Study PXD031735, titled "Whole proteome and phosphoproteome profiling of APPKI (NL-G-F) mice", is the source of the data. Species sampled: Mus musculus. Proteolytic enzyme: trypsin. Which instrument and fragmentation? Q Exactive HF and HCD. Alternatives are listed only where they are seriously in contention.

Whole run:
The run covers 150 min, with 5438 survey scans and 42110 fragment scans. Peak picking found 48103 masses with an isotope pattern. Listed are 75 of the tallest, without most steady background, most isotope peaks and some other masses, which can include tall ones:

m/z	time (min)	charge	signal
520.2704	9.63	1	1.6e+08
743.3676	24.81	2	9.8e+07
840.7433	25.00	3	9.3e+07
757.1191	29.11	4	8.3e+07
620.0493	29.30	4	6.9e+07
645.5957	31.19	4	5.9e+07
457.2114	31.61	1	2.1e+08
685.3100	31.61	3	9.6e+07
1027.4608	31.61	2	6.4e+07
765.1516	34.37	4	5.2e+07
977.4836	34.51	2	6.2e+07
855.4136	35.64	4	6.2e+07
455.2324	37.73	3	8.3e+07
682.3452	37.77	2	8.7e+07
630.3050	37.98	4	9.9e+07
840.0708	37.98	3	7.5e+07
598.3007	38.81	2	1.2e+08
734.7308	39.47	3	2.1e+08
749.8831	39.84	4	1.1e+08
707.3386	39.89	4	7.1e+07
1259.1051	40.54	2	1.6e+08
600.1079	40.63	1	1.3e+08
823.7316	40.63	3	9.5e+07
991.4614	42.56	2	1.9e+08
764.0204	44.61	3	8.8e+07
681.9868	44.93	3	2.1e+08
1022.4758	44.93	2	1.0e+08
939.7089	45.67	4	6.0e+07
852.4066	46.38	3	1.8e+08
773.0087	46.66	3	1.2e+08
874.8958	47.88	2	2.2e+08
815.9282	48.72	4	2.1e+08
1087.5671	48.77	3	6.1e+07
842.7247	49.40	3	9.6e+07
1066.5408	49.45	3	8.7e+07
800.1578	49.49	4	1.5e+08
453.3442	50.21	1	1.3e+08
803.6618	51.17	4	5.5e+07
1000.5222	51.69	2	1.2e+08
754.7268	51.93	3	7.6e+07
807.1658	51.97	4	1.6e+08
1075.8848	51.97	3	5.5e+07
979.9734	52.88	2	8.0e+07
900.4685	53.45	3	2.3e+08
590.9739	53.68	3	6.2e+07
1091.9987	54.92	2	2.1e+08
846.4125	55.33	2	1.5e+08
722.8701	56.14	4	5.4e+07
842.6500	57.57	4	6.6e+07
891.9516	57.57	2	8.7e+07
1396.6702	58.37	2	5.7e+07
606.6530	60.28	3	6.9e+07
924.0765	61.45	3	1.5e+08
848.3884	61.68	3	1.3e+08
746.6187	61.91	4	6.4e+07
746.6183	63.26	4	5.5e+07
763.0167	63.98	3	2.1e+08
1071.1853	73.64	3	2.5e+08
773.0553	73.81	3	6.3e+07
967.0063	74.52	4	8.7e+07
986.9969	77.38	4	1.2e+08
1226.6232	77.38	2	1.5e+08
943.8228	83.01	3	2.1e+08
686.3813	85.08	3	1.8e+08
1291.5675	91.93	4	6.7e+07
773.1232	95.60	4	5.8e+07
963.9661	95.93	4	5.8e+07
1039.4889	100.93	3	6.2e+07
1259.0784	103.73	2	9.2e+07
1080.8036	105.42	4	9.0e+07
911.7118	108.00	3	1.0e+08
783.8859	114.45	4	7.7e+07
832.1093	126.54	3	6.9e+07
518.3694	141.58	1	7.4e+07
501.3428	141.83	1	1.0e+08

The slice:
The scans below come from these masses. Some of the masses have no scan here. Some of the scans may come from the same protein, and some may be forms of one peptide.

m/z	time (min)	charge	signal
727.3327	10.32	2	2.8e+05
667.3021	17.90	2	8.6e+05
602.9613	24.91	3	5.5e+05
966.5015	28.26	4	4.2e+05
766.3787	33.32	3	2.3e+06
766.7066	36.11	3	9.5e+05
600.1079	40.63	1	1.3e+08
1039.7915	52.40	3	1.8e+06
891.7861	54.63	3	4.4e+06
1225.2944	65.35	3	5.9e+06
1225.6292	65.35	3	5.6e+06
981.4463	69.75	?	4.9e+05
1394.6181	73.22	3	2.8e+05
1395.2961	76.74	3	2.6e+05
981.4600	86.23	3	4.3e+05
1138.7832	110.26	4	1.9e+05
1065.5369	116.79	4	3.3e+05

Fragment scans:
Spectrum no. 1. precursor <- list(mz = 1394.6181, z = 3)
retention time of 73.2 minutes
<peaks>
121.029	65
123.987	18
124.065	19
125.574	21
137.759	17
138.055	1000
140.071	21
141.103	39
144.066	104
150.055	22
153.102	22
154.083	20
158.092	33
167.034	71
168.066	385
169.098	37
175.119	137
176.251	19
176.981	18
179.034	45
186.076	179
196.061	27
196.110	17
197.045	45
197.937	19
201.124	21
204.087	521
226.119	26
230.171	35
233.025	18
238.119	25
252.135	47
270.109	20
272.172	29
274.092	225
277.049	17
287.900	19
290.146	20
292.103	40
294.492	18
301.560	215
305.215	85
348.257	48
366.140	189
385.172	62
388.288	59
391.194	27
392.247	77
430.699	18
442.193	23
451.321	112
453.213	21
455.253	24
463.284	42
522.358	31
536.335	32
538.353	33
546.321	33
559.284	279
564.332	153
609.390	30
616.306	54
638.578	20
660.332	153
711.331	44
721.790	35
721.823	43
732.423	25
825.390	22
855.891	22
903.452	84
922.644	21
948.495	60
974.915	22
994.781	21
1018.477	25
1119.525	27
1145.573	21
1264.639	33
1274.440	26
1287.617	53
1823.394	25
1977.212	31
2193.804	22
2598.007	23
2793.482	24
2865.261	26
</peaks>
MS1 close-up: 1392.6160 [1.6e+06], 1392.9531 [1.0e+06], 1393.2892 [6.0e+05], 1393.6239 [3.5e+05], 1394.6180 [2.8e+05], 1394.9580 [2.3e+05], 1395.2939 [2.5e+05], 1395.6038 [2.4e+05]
Call: (tmtpro)-SATPATDGSATPATDGSVT(ph)PATDGSIT(ph)PATDGSVTPATDR, probability 0.25 or (tmtpro)-SATPATDGSATPATDGS(ph)VTPATDGSIT(ph)PATDGSVTPATDR, probability 0.10 or (tmtpro)-SATPATDGSATPATDGSVTPATDGS(ph)IT(ph)PATDGSVTPATDR, probability 0.10 or (tmtpro)-SATPATDGSATPAT(ph)DGSVTPATDGSIT(ph)PATDGSVTPATDR, probability 0.05 or other, probability 0.50
These differ only in where the modification sits.
Source protein: CaM kinase-like vesicle-associated protein (Camkv, Q3UHL1), if the peptide is right
Assignments under the best match: 175.119 y1, 290.146 y2, 391.194 y3, 559.284 y5, 660.332 y6, 903.452 y9, 1018.477 y10, 1119.525 y11, 1287.617 y13, 392.247 b1, 463.284 b2, 564.332 b3, 732.423 b5, 948.495 b7, 1264.639 b11, 158.092 y1-NH3, 546.321 b3-H2O, 1145.573 b10-H2O, 536.335 a3, 385.172 internal-PATD, 442.193 internal-PATDG, 305.215 intact tag

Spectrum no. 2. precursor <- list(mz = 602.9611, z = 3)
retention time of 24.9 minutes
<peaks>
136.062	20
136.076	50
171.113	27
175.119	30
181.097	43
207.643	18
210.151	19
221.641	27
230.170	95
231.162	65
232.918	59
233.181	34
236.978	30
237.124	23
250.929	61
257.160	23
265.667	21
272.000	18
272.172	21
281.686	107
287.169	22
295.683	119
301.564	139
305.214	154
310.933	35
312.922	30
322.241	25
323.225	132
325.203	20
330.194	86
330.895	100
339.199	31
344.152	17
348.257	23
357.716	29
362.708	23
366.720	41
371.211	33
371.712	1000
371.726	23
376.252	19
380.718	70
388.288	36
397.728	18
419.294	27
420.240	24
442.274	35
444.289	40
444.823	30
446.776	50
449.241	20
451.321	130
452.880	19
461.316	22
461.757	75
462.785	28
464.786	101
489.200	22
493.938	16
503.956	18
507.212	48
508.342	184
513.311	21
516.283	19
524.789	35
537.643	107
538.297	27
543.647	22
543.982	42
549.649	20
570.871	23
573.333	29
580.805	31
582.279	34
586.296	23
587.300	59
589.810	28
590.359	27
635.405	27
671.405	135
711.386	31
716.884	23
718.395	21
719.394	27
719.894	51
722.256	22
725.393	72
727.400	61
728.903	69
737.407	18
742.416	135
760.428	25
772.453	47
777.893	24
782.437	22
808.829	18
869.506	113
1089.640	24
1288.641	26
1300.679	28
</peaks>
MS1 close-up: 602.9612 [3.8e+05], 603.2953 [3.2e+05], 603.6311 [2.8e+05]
Call: (tmtpro)-RES(ph)T(ph)PTYGK(tmtpro), probability 0.85 or (tmtpro)-RES(ph)TPT(ph)YGK(tmtpro), probability 0.10 or (tmtpro)-REST(ph)PT(ph)YGK(tmtpro), probability 0.05
These differ only in where the modification sits.
Source protein: Connector enhancer of kinase suppressor of ras 2 (Cnksr2, Q80YA9)
Assignments under the best match: 451.321 y1, 508.342 y2, 671.405 y3, 772.453 y4, 869.506 y5, 461.316 b1, 231.162 b1^2+, 590.359 b2, 295.683 b2^2+, 573.333 b2-NH3, 287.169 b2-NH3^2+, 330.194 b3-H3PO4^2+, 136.076 Imm-Y, 305.214 intact tag

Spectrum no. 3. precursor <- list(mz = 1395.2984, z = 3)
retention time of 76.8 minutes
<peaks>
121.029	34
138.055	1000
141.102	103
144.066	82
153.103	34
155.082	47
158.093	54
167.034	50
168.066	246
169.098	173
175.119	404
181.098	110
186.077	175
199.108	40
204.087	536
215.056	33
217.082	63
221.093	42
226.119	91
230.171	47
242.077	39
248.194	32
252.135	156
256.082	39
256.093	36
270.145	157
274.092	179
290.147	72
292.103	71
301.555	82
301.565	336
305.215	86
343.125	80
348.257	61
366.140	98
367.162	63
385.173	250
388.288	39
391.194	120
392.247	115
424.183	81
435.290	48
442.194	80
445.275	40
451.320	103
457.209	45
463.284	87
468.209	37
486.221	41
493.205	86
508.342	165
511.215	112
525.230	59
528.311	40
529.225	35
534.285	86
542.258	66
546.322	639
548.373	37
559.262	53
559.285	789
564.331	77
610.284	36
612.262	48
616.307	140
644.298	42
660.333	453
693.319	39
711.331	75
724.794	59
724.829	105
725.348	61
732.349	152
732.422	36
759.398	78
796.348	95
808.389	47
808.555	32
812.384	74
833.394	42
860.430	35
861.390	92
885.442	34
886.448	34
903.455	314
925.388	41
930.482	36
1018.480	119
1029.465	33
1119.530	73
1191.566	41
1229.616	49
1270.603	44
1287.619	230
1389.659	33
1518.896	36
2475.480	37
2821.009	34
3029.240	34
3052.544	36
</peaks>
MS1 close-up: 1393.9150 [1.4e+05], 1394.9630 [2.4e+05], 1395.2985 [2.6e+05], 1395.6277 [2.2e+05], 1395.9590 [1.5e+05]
Call: (tmtpro)-SAT(ph)PATDGSATPATDGSVTPATDGSIT(ph)PATDGSVTPATDR as its M+2 isotope, probability 0.30 or (tmtpro)-SAT(ph)PATDGSAT(ph)PATDGSVTPATDGSITPATDGSVTPATDR as its M+2 isotope, probability 0.15 or (tmtpro)-SAT(ph)PATDGSATPATDGSVT(ph)PATDGSITPATDGSVTPATDR as its M+2 isotope, probability 0.10 or (tmtpro)-SAT(ph)PATDGSATPATDGSVTPATDGS(ph)ITPATDGSVTPATDR as its M+2 isotope, probability 0.05 or other, probability 0.40
These differ only in where the modification sits.
Source protein: CaM kinase-like vesicle-associated protein (Camkv, Q3UHL1), if the peptide is right
Assignments under the best match: 175.119 y1, 290.147 y2, 391.194 y3, 559.285 y5, 660.333 y6, 759.398 y7, 903.455 y9, 1018.480 y10, 1119.530 y11, 1287.619 y13, 392.247 b1, 463.284 b2, 644.298 b3, 812.384 b5, 158.093 y1-NH3, 542.258 y5-NH3, 885.442 y9-H2O, 1270.603 y13-NH3, 445.275 b2-H2O, 546.322 b3-H3PO4, 930.482 b7-H3PO4, 435.290 a2, 616.307 a3, 252.135 internal-PAT-H2O, 270.145 internal-PAT, 385.173 internal-PATD, 442.194 internal-PATDG, 529.225 internal-PATDGS, 305.215 intact tag, 886.448 y9-H2O M+1

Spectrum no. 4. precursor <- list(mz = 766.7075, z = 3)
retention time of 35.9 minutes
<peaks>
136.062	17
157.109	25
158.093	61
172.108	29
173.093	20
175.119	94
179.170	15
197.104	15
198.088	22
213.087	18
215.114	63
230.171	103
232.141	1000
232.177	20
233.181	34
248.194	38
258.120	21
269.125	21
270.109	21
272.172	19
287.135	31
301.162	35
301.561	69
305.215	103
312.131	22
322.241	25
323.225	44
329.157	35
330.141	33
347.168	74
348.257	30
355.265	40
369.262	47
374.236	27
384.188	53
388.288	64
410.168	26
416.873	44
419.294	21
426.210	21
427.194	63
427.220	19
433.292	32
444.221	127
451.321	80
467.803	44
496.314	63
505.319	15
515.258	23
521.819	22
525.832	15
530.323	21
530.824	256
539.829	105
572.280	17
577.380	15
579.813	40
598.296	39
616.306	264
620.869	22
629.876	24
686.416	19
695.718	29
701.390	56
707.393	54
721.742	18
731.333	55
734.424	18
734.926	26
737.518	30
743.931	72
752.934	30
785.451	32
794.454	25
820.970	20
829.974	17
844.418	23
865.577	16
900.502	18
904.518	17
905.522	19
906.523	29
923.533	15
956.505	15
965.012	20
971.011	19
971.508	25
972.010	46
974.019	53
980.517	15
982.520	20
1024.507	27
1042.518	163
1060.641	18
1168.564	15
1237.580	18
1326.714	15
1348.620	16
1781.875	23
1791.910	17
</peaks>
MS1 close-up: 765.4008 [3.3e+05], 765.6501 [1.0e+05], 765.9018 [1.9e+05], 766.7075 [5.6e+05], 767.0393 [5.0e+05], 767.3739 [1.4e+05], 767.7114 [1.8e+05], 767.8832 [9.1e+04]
Call: unassigned

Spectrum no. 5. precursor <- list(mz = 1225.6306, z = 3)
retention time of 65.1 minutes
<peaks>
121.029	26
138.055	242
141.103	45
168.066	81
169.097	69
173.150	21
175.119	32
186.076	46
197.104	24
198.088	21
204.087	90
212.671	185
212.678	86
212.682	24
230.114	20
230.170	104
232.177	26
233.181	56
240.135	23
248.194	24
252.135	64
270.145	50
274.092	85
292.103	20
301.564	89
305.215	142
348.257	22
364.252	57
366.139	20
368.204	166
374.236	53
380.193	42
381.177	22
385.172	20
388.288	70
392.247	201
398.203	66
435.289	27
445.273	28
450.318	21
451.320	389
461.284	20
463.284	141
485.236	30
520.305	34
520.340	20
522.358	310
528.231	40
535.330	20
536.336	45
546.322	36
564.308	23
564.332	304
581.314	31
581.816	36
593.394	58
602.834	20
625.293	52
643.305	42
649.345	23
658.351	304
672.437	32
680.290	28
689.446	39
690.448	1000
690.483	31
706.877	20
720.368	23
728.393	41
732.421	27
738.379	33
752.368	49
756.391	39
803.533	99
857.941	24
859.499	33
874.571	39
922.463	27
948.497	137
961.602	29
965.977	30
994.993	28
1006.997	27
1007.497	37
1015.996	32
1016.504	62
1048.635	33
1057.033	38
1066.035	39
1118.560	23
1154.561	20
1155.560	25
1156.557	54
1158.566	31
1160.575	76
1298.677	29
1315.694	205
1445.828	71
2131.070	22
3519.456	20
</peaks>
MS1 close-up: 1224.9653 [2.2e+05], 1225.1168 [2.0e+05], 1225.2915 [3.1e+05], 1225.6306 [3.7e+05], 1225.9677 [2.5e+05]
Call: (tmtpro)-SATPATDGRAT(ph)PATEESTVPATQSSALPAAK(tmtpro) as its M+2 isotope, probability 0.99
Source protein: CaM kinase-like vesicle-associated protein (Camkv, Q3UHL1)
Assignments: 451.320 y1, 522.358 y2, 593.394 y3, 690.448 y4, 803.533 y5, 874.571 y6, 961.602 y7, 1048.635 y8, 1445.828 y12, 392.247 b1, 463.284 b2, 564.332 b3, 732.421 b5, 948.497 b7, 581.314 b9^2+, 672.437 y4-H2O, 445.273 b2-H2O, 546.322 b3-H2O, 1315.694 b11-H3PO4, 658.351 b11-H3PO4^2+, 706.877 b12-H3PO4^2+, 1015.996 b18-H3PO4^2+, 364.252 a1, 435.289 a2, 536.336 a3, 141.103 internal-PA-CO, 169.097 internal-PA, 230.114 internal-TQ, 240.135 internal-PAA, 252.135 internal-ATP-H2O, 270.145 internal-ATP, 385.172 internal-PATD, 398.203 internal-PATQ, 485.236 internal-PATQS, 528.231 internal-PATEE, 305.215 intact tag, 581.816 b9^2+ M+1, 1016.504 b18-H3PO4^2+ M+1

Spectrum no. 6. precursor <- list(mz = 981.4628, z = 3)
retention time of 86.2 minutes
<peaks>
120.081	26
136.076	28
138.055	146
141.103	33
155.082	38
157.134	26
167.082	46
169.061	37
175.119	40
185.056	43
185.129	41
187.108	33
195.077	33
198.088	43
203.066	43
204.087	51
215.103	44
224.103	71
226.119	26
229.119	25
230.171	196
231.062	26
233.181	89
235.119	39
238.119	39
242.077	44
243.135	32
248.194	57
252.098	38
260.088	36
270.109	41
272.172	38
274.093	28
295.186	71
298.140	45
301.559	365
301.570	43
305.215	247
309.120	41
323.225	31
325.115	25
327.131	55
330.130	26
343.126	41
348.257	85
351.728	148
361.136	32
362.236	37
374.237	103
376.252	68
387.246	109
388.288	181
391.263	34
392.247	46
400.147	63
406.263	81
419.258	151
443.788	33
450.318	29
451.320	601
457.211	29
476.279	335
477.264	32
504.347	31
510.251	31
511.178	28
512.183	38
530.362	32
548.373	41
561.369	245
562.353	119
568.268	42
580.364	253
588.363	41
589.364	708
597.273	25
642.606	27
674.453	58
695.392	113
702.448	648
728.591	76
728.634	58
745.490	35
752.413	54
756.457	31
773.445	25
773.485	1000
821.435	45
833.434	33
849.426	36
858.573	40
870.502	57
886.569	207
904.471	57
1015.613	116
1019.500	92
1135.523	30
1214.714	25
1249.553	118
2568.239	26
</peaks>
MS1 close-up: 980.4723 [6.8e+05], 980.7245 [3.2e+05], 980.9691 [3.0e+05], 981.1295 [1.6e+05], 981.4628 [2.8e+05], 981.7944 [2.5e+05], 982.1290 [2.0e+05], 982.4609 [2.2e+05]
Call: (tmtpro)-NGILAIEGTGSDVDDDM(ox)S(ph)GDEK(tmtpro), probability 0.65 or (tmtpro)-NGILAIEGT(ph)GSDVDDDM(ox)SGDEK(tmtpro), probability 0.15 or (tmtpro)-NGILAIEGTGS(ph)DVDDDM(ox)SGDEK(tmtpro), probability 0.10
These differ only in where the modification sits.
Source protein: Ubiquitin carboxyl-terminal hydrolase 9X (Usp9x, P70398)
Assignments under the best match: 451.320 y1, 580.364 y2, 695.392 y3, 752.413 y4, 419.258 b1, 476.279 b2, 589.364 b3, 702.448 b4, 773.485 b5, 886.569 b6, 1015.613 b7, 562.353 y2-H2O, 821.435 y5-H3PO4, 756.457 b5-NH3, 391.263 a1, 561.369 a3, 674.453 a4, 745.490 a5, 858.573 a6, 157.134 internal-LA-CO, 185.056 internal-SD-H2O, 185.129 internal-LA, 187.108 internal-DV-CO, 203.066 internal-SD, 215.103 internal-DV, 231.062 internal-DD, 242.077 internal-GSD-H2O, 243.135 internal-IE, 260.088 internal-GSD, 330.130 internal-DVD, 361.136 internal-TGSD, 305.215 intact tag

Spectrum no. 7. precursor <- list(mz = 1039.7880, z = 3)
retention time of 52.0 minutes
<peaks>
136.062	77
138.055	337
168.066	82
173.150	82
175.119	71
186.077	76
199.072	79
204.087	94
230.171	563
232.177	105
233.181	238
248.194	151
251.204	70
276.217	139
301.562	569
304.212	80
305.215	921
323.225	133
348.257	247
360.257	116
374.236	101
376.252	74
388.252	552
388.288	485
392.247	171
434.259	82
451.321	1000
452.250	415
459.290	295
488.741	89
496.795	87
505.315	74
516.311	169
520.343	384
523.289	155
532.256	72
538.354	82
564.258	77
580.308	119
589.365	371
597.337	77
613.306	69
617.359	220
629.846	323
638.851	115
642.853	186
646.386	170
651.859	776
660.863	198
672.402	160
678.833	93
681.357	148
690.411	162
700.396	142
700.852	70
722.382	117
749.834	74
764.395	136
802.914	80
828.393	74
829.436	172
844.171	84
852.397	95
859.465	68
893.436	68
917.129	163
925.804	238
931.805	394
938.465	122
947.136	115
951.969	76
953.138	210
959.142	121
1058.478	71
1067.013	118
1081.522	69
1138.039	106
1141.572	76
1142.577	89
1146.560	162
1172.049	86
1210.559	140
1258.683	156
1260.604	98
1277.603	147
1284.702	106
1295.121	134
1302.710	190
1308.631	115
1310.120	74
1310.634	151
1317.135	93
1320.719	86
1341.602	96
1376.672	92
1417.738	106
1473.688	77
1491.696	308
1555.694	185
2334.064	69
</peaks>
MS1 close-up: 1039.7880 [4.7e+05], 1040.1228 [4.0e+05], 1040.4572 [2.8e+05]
Call: no confident match

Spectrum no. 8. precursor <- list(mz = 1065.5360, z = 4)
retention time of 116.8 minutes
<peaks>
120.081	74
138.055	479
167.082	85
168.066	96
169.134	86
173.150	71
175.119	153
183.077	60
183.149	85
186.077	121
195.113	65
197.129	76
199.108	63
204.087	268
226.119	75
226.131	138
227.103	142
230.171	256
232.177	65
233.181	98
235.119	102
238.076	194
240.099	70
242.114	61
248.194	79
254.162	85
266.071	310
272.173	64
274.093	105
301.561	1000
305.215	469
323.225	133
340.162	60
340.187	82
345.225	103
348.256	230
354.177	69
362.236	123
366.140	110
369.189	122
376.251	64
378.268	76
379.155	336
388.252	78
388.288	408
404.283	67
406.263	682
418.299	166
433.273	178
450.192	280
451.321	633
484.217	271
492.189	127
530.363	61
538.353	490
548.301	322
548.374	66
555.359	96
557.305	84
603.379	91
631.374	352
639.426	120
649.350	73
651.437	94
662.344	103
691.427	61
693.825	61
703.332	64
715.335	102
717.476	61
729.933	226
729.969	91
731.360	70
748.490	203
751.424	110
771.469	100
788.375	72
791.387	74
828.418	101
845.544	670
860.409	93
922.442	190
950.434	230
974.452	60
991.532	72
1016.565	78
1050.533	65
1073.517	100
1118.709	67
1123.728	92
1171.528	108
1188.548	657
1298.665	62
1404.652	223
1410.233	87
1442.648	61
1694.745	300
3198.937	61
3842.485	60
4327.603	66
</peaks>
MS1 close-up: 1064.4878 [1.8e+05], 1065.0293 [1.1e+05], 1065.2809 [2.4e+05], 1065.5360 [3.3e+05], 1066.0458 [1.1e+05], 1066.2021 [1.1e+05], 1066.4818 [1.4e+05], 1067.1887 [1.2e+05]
Call: (tmtpro)-QDNES(ph)NVDPRDDVFGYPQQFEDK(tmtpro)PPLSK(tmtpro) as its M+2 isotope, probability 0.95
Source protein: Ubiquitin carboxyl-terminal hydrolase 9X (Usp9x, P70398)
Assignments: 451.321 y1, 538.353 y2, 651.437 y3, 748.490 y4, 845.544 y5, 639.426 y6^2+, 433.273 b1, 548.301 b2, 662.344 b3, 791.387 b4, 860.409 b5-H3PO4, 974.452 b6-H3PO4, 1073.517 b7-H3PO4, 1188.548 b8-H3PO4, 354.177 internal-PQQ, 369.189 internal-DPR, 484.217 internal-DPRD, 120.081 Imm-F, 305.215 intact tag

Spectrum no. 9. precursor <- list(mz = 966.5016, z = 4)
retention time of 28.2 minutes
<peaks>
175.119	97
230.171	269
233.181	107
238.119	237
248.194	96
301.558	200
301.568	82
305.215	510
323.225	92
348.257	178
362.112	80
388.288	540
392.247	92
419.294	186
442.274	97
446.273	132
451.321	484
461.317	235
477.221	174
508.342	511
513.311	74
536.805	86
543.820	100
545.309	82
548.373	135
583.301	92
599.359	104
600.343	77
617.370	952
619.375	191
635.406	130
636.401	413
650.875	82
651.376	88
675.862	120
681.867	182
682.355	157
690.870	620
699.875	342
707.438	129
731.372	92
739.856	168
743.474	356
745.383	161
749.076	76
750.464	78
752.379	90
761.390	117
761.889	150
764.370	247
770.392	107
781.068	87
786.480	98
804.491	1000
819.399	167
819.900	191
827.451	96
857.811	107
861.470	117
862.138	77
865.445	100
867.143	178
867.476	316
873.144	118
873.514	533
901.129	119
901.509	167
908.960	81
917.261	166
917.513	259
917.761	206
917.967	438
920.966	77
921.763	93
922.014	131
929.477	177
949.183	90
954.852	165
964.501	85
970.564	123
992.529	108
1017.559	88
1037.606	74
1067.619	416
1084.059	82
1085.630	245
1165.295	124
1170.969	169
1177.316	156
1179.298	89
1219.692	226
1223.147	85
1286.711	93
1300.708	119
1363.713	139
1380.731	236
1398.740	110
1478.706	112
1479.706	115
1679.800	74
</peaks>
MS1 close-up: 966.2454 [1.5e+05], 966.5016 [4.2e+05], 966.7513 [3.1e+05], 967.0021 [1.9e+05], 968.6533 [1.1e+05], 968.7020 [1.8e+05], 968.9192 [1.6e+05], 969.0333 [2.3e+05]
Call: (tmtpro)-RSS(ph)PSNRPPDGPGHQPAAAK(tmtpro)PPS(ph)PAQGK(tmtpro) as its M+1 isotope, probability 0.70 or (tmtpro)-RS(ph)SPSNRPPDGPGHQPAAAK(tmtpro)PPS(ph)PAQGK(tmtpro) as its M+1 isotope, probability 0.15 or (tmtpro)-RSSPS(ph)NRPPDGPGHQPAAAK(tmtpro)PPS(ph)PAQGK(tmtpro) as its M+1 isotope, probability 0.05
These differ only in where the modification sits.
Source protein: E3 ubiquitin-protein ligase ZFP91 (Zfp91, Q62511)
Assignments under the best match: 451.321 y1, 508.342 y2, 636.401 y3, 707.438 y4, 804.491 y5, 583.301 y8^2+, 461.317 b1, 1478.706 b10, 739.856 b10^2+, 964.501 b22^3+, 619.375 y3-NH3, 873.514 y6-H3PO4, 970.564 y7-H3PO4, 1067.619 y8-H3PO4, 750.464 y9-H3PO4^2+, 617.370 b3-H3PO4, 1380.731 b10-H3PO4, 690.870 b10-H3PO4^2+, 1084.059 b19-H3PO4^2+, 362.112 internal-PPS(ph), 743.474 internal-PAAAK(tmtpro), 305.215 intact tag, 1479.706 b10 M+1

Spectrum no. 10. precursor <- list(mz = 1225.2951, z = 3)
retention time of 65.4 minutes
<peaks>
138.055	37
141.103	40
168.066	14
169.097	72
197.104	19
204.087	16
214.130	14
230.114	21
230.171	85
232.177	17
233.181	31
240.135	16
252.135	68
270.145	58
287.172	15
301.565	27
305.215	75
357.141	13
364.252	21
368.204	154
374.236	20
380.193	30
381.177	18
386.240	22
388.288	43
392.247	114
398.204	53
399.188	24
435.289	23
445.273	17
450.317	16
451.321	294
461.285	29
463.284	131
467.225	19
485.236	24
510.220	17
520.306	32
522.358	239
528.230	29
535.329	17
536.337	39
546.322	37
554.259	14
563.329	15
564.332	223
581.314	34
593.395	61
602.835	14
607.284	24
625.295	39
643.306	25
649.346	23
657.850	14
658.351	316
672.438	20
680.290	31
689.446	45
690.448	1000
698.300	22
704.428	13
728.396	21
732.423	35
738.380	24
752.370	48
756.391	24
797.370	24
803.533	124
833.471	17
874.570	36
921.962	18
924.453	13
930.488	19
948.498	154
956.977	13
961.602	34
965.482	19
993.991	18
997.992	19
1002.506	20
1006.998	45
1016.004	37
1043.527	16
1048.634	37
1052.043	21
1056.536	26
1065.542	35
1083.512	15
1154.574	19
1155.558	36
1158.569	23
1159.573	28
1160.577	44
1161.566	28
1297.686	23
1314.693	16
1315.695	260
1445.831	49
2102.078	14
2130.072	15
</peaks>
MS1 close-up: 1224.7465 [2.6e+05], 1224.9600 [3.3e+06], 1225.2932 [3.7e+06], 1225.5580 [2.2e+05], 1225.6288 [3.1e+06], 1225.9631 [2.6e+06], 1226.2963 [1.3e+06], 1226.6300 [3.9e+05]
Call: (tmtpro)-SATPATDGRAT(ph)PATEESTVPATQSSALPAAK(tmtpro) as its M+1 isotope, probability 0.99
Source protein: CaM kinase-like vesicle-associated protein (Camkv, Q3UHL1)
Assignments: 451.321 y1, 522.358 y2, 593.395 y3, 690.448 y4, 803.533 y5, 874.570 y6, 961.602 y7, 1048.634 y8, 1445.831 y12, 392.247 b1, 463.284 b2, 564.332 b3, 732.423 b5, 833.471 b6, 948.498 b7, 581.314 b9^2+, 672.438 y4-H2O, 445.273 b2-H2O, 546.322 b3-H2O, 930.488 b7-H2O, 1315.695 b11-H3PO4, 658.351 b11-H3PO4^2+, 921.962 b16-H3PO4^2+, 965.482 b17-H3PO4^2+, 1016.004 b18-H3PO4^2+, 2130.072 b19-H3PO4, 1065.542 b19-H3PO4^2+, 364.252 a1, 435.289 a2, 536.337 a3, 704.428 a5, 141.103 internal-PA-CO, 169.097 internal-PA, 214.130 internal-GR, 230.114 internal-TQ, 240.135 internal-PAA, 252.135 internal-ATP-H2O, 270.145 internal-ATP, 398.204 internal-PATQ, 399.188 internal-PATE, 485.236 internal-PATQS, 528.230 internal-PATEE, 305.215 intact tag

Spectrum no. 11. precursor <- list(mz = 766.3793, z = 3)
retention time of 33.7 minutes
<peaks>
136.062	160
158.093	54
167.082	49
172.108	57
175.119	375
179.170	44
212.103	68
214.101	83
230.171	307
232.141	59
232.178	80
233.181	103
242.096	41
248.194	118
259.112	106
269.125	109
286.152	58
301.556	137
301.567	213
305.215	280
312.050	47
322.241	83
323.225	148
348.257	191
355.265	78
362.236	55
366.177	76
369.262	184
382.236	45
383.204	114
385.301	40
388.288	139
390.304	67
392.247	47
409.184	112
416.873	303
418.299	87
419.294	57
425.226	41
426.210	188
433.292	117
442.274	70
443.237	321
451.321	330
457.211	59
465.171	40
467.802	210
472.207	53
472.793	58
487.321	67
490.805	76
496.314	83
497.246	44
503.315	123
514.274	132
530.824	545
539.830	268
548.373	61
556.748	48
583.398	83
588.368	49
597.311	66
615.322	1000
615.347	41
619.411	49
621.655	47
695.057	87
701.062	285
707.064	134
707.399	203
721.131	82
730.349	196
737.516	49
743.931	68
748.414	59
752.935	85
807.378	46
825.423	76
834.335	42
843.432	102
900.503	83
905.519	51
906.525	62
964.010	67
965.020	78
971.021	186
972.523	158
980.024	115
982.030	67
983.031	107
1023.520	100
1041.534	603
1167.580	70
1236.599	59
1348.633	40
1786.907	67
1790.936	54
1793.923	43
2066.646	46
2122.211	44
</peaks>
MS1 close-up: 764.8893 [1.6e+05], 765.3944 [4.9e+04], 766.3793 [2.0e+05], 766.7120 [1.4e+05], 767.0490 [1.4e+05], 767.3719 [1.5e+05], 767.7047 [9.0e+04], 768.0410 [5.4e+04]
Call: (tmtpro)-K(tmtpro)QS(ph)GS(ph)PTLDTAPNGR, probability 0.90 or (tmtpro)-K(tmtpro)QS(ph)GSPT(ph)LDTAPNGR, probability 0.10
These differ only in where the modification sits.
Source protein: Sodium-dependent neutral amino acid transporter B(0)AT2 (Slc6a15, Q8BG16)
Assignments under the best match: 175.119 y1, 232.141 y2, 443.237 y4, 514.274 y5, 615.322 y6, 730.349 y7, 843.432 y8, 1041.534 y10, 737.516 b1, 369.262 b1^2+, 433.292 b2^2+, 158.093 y1-NH3, 425.226 y4-H2O, 426.210 y4-NH3, 497.246 y5-NH3, 597.311 y6-H2O, 825.423 y8-H2O, 1023.520 y10-H2O, 1167.580 y12-H3PO4, 467.802 b3-H3PO4^2+, 496.314 b4-H3PO4^2+, 269.125 internal-PNG, 305.215 intact tag

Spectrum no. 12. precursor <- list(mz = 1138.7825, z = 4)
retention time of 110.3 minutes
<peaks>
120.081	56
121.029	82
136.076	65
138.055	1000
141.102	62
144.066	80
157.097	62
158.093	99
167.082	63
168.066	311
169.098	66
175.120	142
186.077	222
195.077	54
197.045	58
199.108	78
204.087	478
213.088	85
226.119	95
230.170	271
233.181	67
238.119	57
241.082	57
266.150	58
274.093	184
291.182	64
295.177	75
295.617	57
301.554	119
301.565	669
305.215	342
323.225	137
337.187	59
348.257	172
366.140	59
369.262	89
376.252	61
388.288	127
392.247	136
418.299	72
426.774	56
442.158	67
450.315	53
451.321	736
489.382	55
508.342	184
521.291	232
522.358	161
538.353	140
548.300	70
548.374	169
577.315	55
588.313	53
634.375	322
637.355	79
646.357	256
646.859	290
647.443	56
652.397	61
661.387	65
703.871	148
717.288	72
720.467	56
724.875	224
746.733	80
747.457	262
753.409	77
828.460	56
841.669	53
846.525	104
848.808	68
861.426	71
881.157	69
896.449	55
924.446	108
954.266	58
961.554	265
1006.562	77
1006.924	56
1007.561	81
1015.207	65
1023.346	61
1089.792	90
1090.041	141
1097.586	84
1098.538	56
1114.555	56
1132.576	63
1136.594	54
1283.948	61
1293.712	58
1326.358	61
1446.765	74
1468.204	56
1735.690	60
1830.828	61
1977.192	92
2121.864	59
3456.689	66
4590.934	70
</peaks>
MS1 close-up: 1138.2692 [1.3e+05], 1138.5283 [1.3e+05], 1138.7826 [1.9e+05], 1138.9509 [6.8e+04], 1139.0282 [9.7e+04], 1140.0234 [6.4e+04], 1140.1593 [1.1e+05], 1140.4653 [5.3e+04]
Call: (tmtpro)-SELIVDVQEEK(tmtpro)DT(ph)DAEDGS(ph)EADDERPAWNSK(tmtpro) as its M+2 isotope, probability 0.99
Source protein: Sodium-dependent neutral amino acid transporter B(0)AT2 (Slc6a15, Q8BG16)
Assignments: 451.321 y1, 538.353 y2, 652.397 y3, 1006.562 y6, 646.357 y8^2+, 703.871 y9^2+, 861.426 y12^2+, 392.247 b1, 521.291 b2, 634.375 b3, 747.457 b4, 846.525 b5, 961.554 b6, 1446.765 b10, 637.355 y8-H2O^2+, 924.446 y14-H3PO4^2+, 305.215 intact tag, 646.859 y8^2+ M+1, 1007.561 y6 M+1

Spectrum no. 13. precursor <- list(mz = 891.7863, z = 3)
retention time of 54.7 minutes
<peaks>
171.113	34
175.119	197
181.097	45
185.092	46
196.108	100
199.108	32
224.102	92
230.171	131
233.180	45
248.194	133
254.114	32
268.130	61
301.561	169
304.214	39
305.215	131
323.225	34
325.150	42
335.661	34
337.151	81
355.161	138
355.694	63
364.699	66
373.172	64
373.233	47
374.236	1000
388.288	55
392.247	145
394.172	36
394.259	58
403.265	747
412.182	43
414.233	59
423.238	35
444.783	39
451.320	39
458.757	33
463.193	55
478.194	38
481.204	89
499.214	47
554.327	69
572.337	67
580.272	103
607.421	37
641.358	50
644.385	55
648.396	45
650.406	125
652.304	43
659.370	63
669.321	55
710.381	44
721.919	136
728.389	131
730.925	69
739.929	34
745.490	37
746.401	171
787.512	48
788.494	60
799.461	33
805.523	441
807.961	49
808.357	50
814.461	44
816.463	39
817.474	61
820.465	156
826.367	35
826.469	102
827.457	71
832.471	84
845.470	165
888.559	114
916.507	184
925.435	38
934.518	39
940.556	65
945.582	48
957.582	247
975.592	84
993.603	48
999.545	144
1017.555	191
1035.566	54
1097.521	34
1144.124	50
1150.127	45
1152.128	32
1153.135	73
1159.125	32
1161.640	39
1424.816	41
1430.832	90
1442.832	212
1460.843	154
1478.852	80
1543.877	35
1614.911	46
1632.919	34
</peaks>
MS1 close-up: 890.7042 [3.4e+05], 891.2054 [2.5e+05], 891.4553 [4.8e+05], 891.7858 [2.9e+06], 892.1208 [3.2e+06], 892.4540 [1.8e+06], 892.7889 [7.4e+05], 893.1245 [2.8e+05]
Call: (tmtpro)-S(ph)PTSSVATPSSTIST(ph)PTK(tmtpro)R, probability 0.70 or (tmtpro)-SPT(ph)SSVATPSSTIST(ph)PTK(tmtpro)R, probability 0.10 or other, probability 0.20
These differ only in where the modification sits.
Source protein: Connector enhancer of kinase suppressor of ras 2 (Cnksr2, Q80YA9), if the peptide is right
Assignments under the best match: 175.119 y1, 607.421 y2, 304.214 y2^2+, 805.523 y4, 403.265 y4^2+, 787.512 y4-H2O, 788.494 y4-NH3, 394.259 y4-H2O^2+, 888.559 y5-H3PO4, 444.783 y5-H3PO4^2+, 975.592 y6-H3PO4, 1460.843 y11-H3PO4, 730.925 y11-H3PO4^2+, 1632.919 y13-H3PO4, 572.337 b3-H3PO4, 652.304 b3-H2O, 659.370 b4-H3PO4, 746.401 b5-H3PO4, 826.367 b5-H2O, 845.470 b6-H3PO4, 925.435 b6-H2O, 916.507 b7-H3PO4, 1017.555 b8-H3PO4, 1097.521 b8-H2O, 373.172 internal-PTSS, 305.215 intact tag

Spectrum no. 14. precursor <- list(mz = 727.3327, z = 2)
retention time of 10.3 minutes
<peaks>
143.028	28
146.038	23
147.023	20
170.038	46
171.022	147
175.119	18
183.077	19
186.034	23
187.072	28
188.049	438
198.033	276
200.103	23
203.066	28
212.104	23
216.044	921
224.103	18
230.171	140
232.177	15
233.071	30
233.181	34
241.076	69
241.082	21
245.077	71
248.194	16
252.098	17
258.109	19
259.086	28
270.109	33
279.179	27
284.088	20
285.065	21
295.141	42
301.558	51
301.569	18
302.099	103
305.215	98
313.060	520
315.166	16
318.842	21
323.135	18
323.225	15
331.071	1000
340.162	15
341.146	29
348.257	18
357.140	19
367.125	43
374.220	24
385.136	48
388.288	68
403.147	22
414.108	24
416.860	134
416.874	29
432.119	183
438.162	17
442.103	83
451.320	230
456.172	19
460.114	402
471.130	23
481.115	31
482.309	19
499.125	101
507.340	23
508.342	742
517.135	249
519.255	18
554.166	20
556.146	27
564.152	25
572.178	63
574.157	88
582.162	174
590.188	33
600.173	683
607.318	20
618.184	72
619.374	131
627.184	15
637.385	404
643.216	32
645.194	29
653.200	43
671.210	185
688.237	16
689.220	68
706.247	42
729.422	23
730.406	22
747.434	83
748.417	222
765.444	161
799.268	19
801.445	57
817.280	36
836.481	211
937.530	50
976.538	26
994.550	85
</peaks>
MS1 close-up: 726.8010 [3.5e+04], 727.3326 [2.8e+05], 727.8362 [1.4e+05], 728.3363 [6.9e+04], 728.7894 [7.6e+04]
Call: (ac)-SY(ph)C(cam)RQEGK(tmtpro), probability 0.65 or (ac)-S(ph)YC(cam)RQEGK(tmtpro), probability 0.25
These differ only in where the modification sits.
Source protein: Mitochondrial intermembrane space import and assembly protein 40 (Chchd4, Q8VEA4)
Assignments under the best match: 451.320 y1, 508.342 y2, 637.385 y3, 765.444 y4, 619.374 y3-H2O, 747.434 y4-H2O, 748.417 y4-NH3, 374.220 y4-H2O^2+, 799.268 b5-H2O, 216.044 Imm-Y(ph), 305.215 intact tag

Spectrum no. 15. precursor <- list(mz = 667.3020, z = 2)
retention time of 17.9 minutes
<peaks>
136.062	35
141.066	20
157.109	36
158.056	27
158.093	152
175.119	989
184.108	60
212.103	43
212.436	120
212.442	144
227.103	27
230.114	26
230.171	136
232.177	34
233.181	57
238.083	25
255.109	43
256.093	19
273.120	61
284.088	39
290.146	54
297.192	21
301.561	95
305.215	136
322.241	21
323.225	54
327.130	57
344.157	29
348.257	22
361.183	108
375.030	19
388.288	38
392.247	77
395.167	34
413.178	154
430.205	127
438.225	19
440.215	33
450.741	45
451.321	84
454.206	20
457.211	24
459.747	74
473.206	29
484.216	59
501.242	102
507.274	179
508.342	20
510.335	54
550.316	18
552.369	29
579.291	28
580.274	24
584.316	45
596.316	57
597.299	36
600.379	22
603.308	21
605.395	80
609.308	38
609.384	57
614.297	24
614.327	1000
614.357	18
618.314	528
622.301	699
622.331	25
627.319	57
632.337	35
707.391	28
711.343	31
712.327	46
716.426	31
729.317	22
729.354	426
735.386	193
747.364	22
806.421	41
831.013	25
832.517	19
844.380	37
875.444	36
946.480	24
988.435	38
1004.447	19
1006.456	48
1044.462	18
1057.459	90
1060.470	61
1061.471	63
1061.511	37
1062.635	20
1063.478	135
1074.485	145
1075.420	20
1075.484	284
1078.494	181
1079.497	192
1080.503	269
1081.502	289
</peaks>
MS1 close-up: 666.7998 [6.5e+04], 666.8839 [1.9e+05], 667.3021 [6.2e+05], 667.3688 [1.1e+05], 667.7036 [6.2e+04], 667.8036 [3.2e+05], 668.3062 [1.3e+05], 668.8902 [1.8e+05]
Call: (tmtpro)-SDDIAS(ph)ADR, probability 0.99
Source protein: CaM kinase-like vesicle-associated protein (Camkv, Q3UHL1)
Assignments: 175.119 y1, 290.146 y2, 361.183 y3, 392.247 b1, 507.274 b2, 622.301 b3, 735.386 b4, 806.421 b5, 1044.462 b7, 157.109 y1-H2O, 158.093 y1-NH3, 273.120 y2-NH3, 344.157 y3-NH3, 430.205 y4-H3PO4, 501.242 y5-H3PO4, 614.327 y6-H3PO4, 729.354 y7-H3PO4, 844.380 y8-H3PO4, 875.444 b6-H3PO4, 946.480 b7-H3PO4, 1061.511 b8-H3PO4, 707.391 a4, 618.314 prec-H3PO4^2+, 305.215 intact tag

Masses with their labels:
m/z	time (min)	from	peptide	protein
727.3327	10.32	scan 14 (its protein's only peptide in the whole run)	(ac)-SY(ph)C(cam)RQEGK(tmtpro) (site uncertain)	Chchd4 (rests on one peptide)
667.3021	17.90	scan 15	(tmtpro)-SDDIAS(ph)ADR	Camkv
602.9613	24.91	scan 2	(tmtpro)-RES(ph)T(ph)PTYGK(tmtpro) (site uncertain)	Cnksr2
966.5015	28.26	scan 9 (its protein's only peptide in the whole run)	(tmtpro)-RSS(ph)PSNRPPDGPGHQPAAAK(tmtpro)PPS(ph)PAQGK(tmtpro) as its M+1 isotope (site uncertain)	Zfp91 (rests on one peptide)
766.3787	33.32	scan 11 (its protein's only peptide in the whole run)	(tmtpro)-K(tmtpro)QS(ph)GS(ph)PTLDTAPNGR (site uncertain)	Slc6a15 (rests on one peptide)
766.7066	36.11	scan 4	no label	-
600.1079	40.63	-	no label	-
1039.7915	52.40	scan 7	no label	-
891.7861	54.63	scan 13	(tmtpro)-S(ph)PTSSVATPSSTIST(ph)PTK(tmtpro)R (uncertain)	Cnksr2, if the peptide is right
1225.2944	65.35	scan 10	(tmtpro)-SATPATDGRAT(ph)PATEESTVPATQSSALPAAK(tmtpro) as its M+1 isotope	Camkv
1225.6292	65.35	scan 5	(tmtpro)-SATPATDGRAT(ph)PATEESTVPATQSSALPAAK(tmtpro) as its M+2 isotope	Camkv
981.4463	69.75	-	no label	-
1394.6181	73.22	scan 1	(tmtpro)-SATPATDGSATPATDGSVT(ph)PATDGSIT(ph)PATDGSVTPATDR (only a guess)	Camkv, if the peptide is right
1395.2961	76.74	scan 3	(tmtpro)-SAT(ph)PATDGSATPATDGSVTPATDGSIT(ph)PATDGSVTPATDR as its M+2 isotope (only a guess)	Camkv, if the peptide is right
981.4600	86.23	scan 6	(tmtpro)-NGILAIEGTGSDVDDDM(ox)S(ph)GDEK(tmtpro) (site uncertain)	Usp9x
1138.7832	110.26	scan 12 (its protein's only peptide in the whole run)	(tmtpro)-SELIVDVQEEK(tmtpro)DT(ph)DAEDGS(ph)EADDERPAWNSK(tmtpro) as its M+2 isotope	Slc6a15 (rests on one peptide)
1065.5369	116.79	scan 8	(tmtpro)-QDNES(ph)NVDPRDDVFGYPQQFEDK(tmtpro)PPLSK(tmtpro) as its M+2 isotope	Usp9x

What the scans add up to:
- Scans 5, 10 and 15: 2 peptides of CaM kinase-like vesicle-associated protein (Camkv, Q3UHL1). These scans cover residues 387-395 and 436-466 of its 512 residues. Scans 1 and 3 may belong here too.
- Scans 6 and 8: 2 peptides of Ubiquitin carboxyl-terminal hydrolase 9X (Usp9x, P70398). These scans cover residues 1583-1632 of its 2559 residues.
- Scans 11 and 12: 2 peptides of Sodium-dependent neutral amino acid transporter B(0)AT2 (Slc6a15, Q8BG16). These scans cover residues 37-67 and 697-711 of its 729 residues.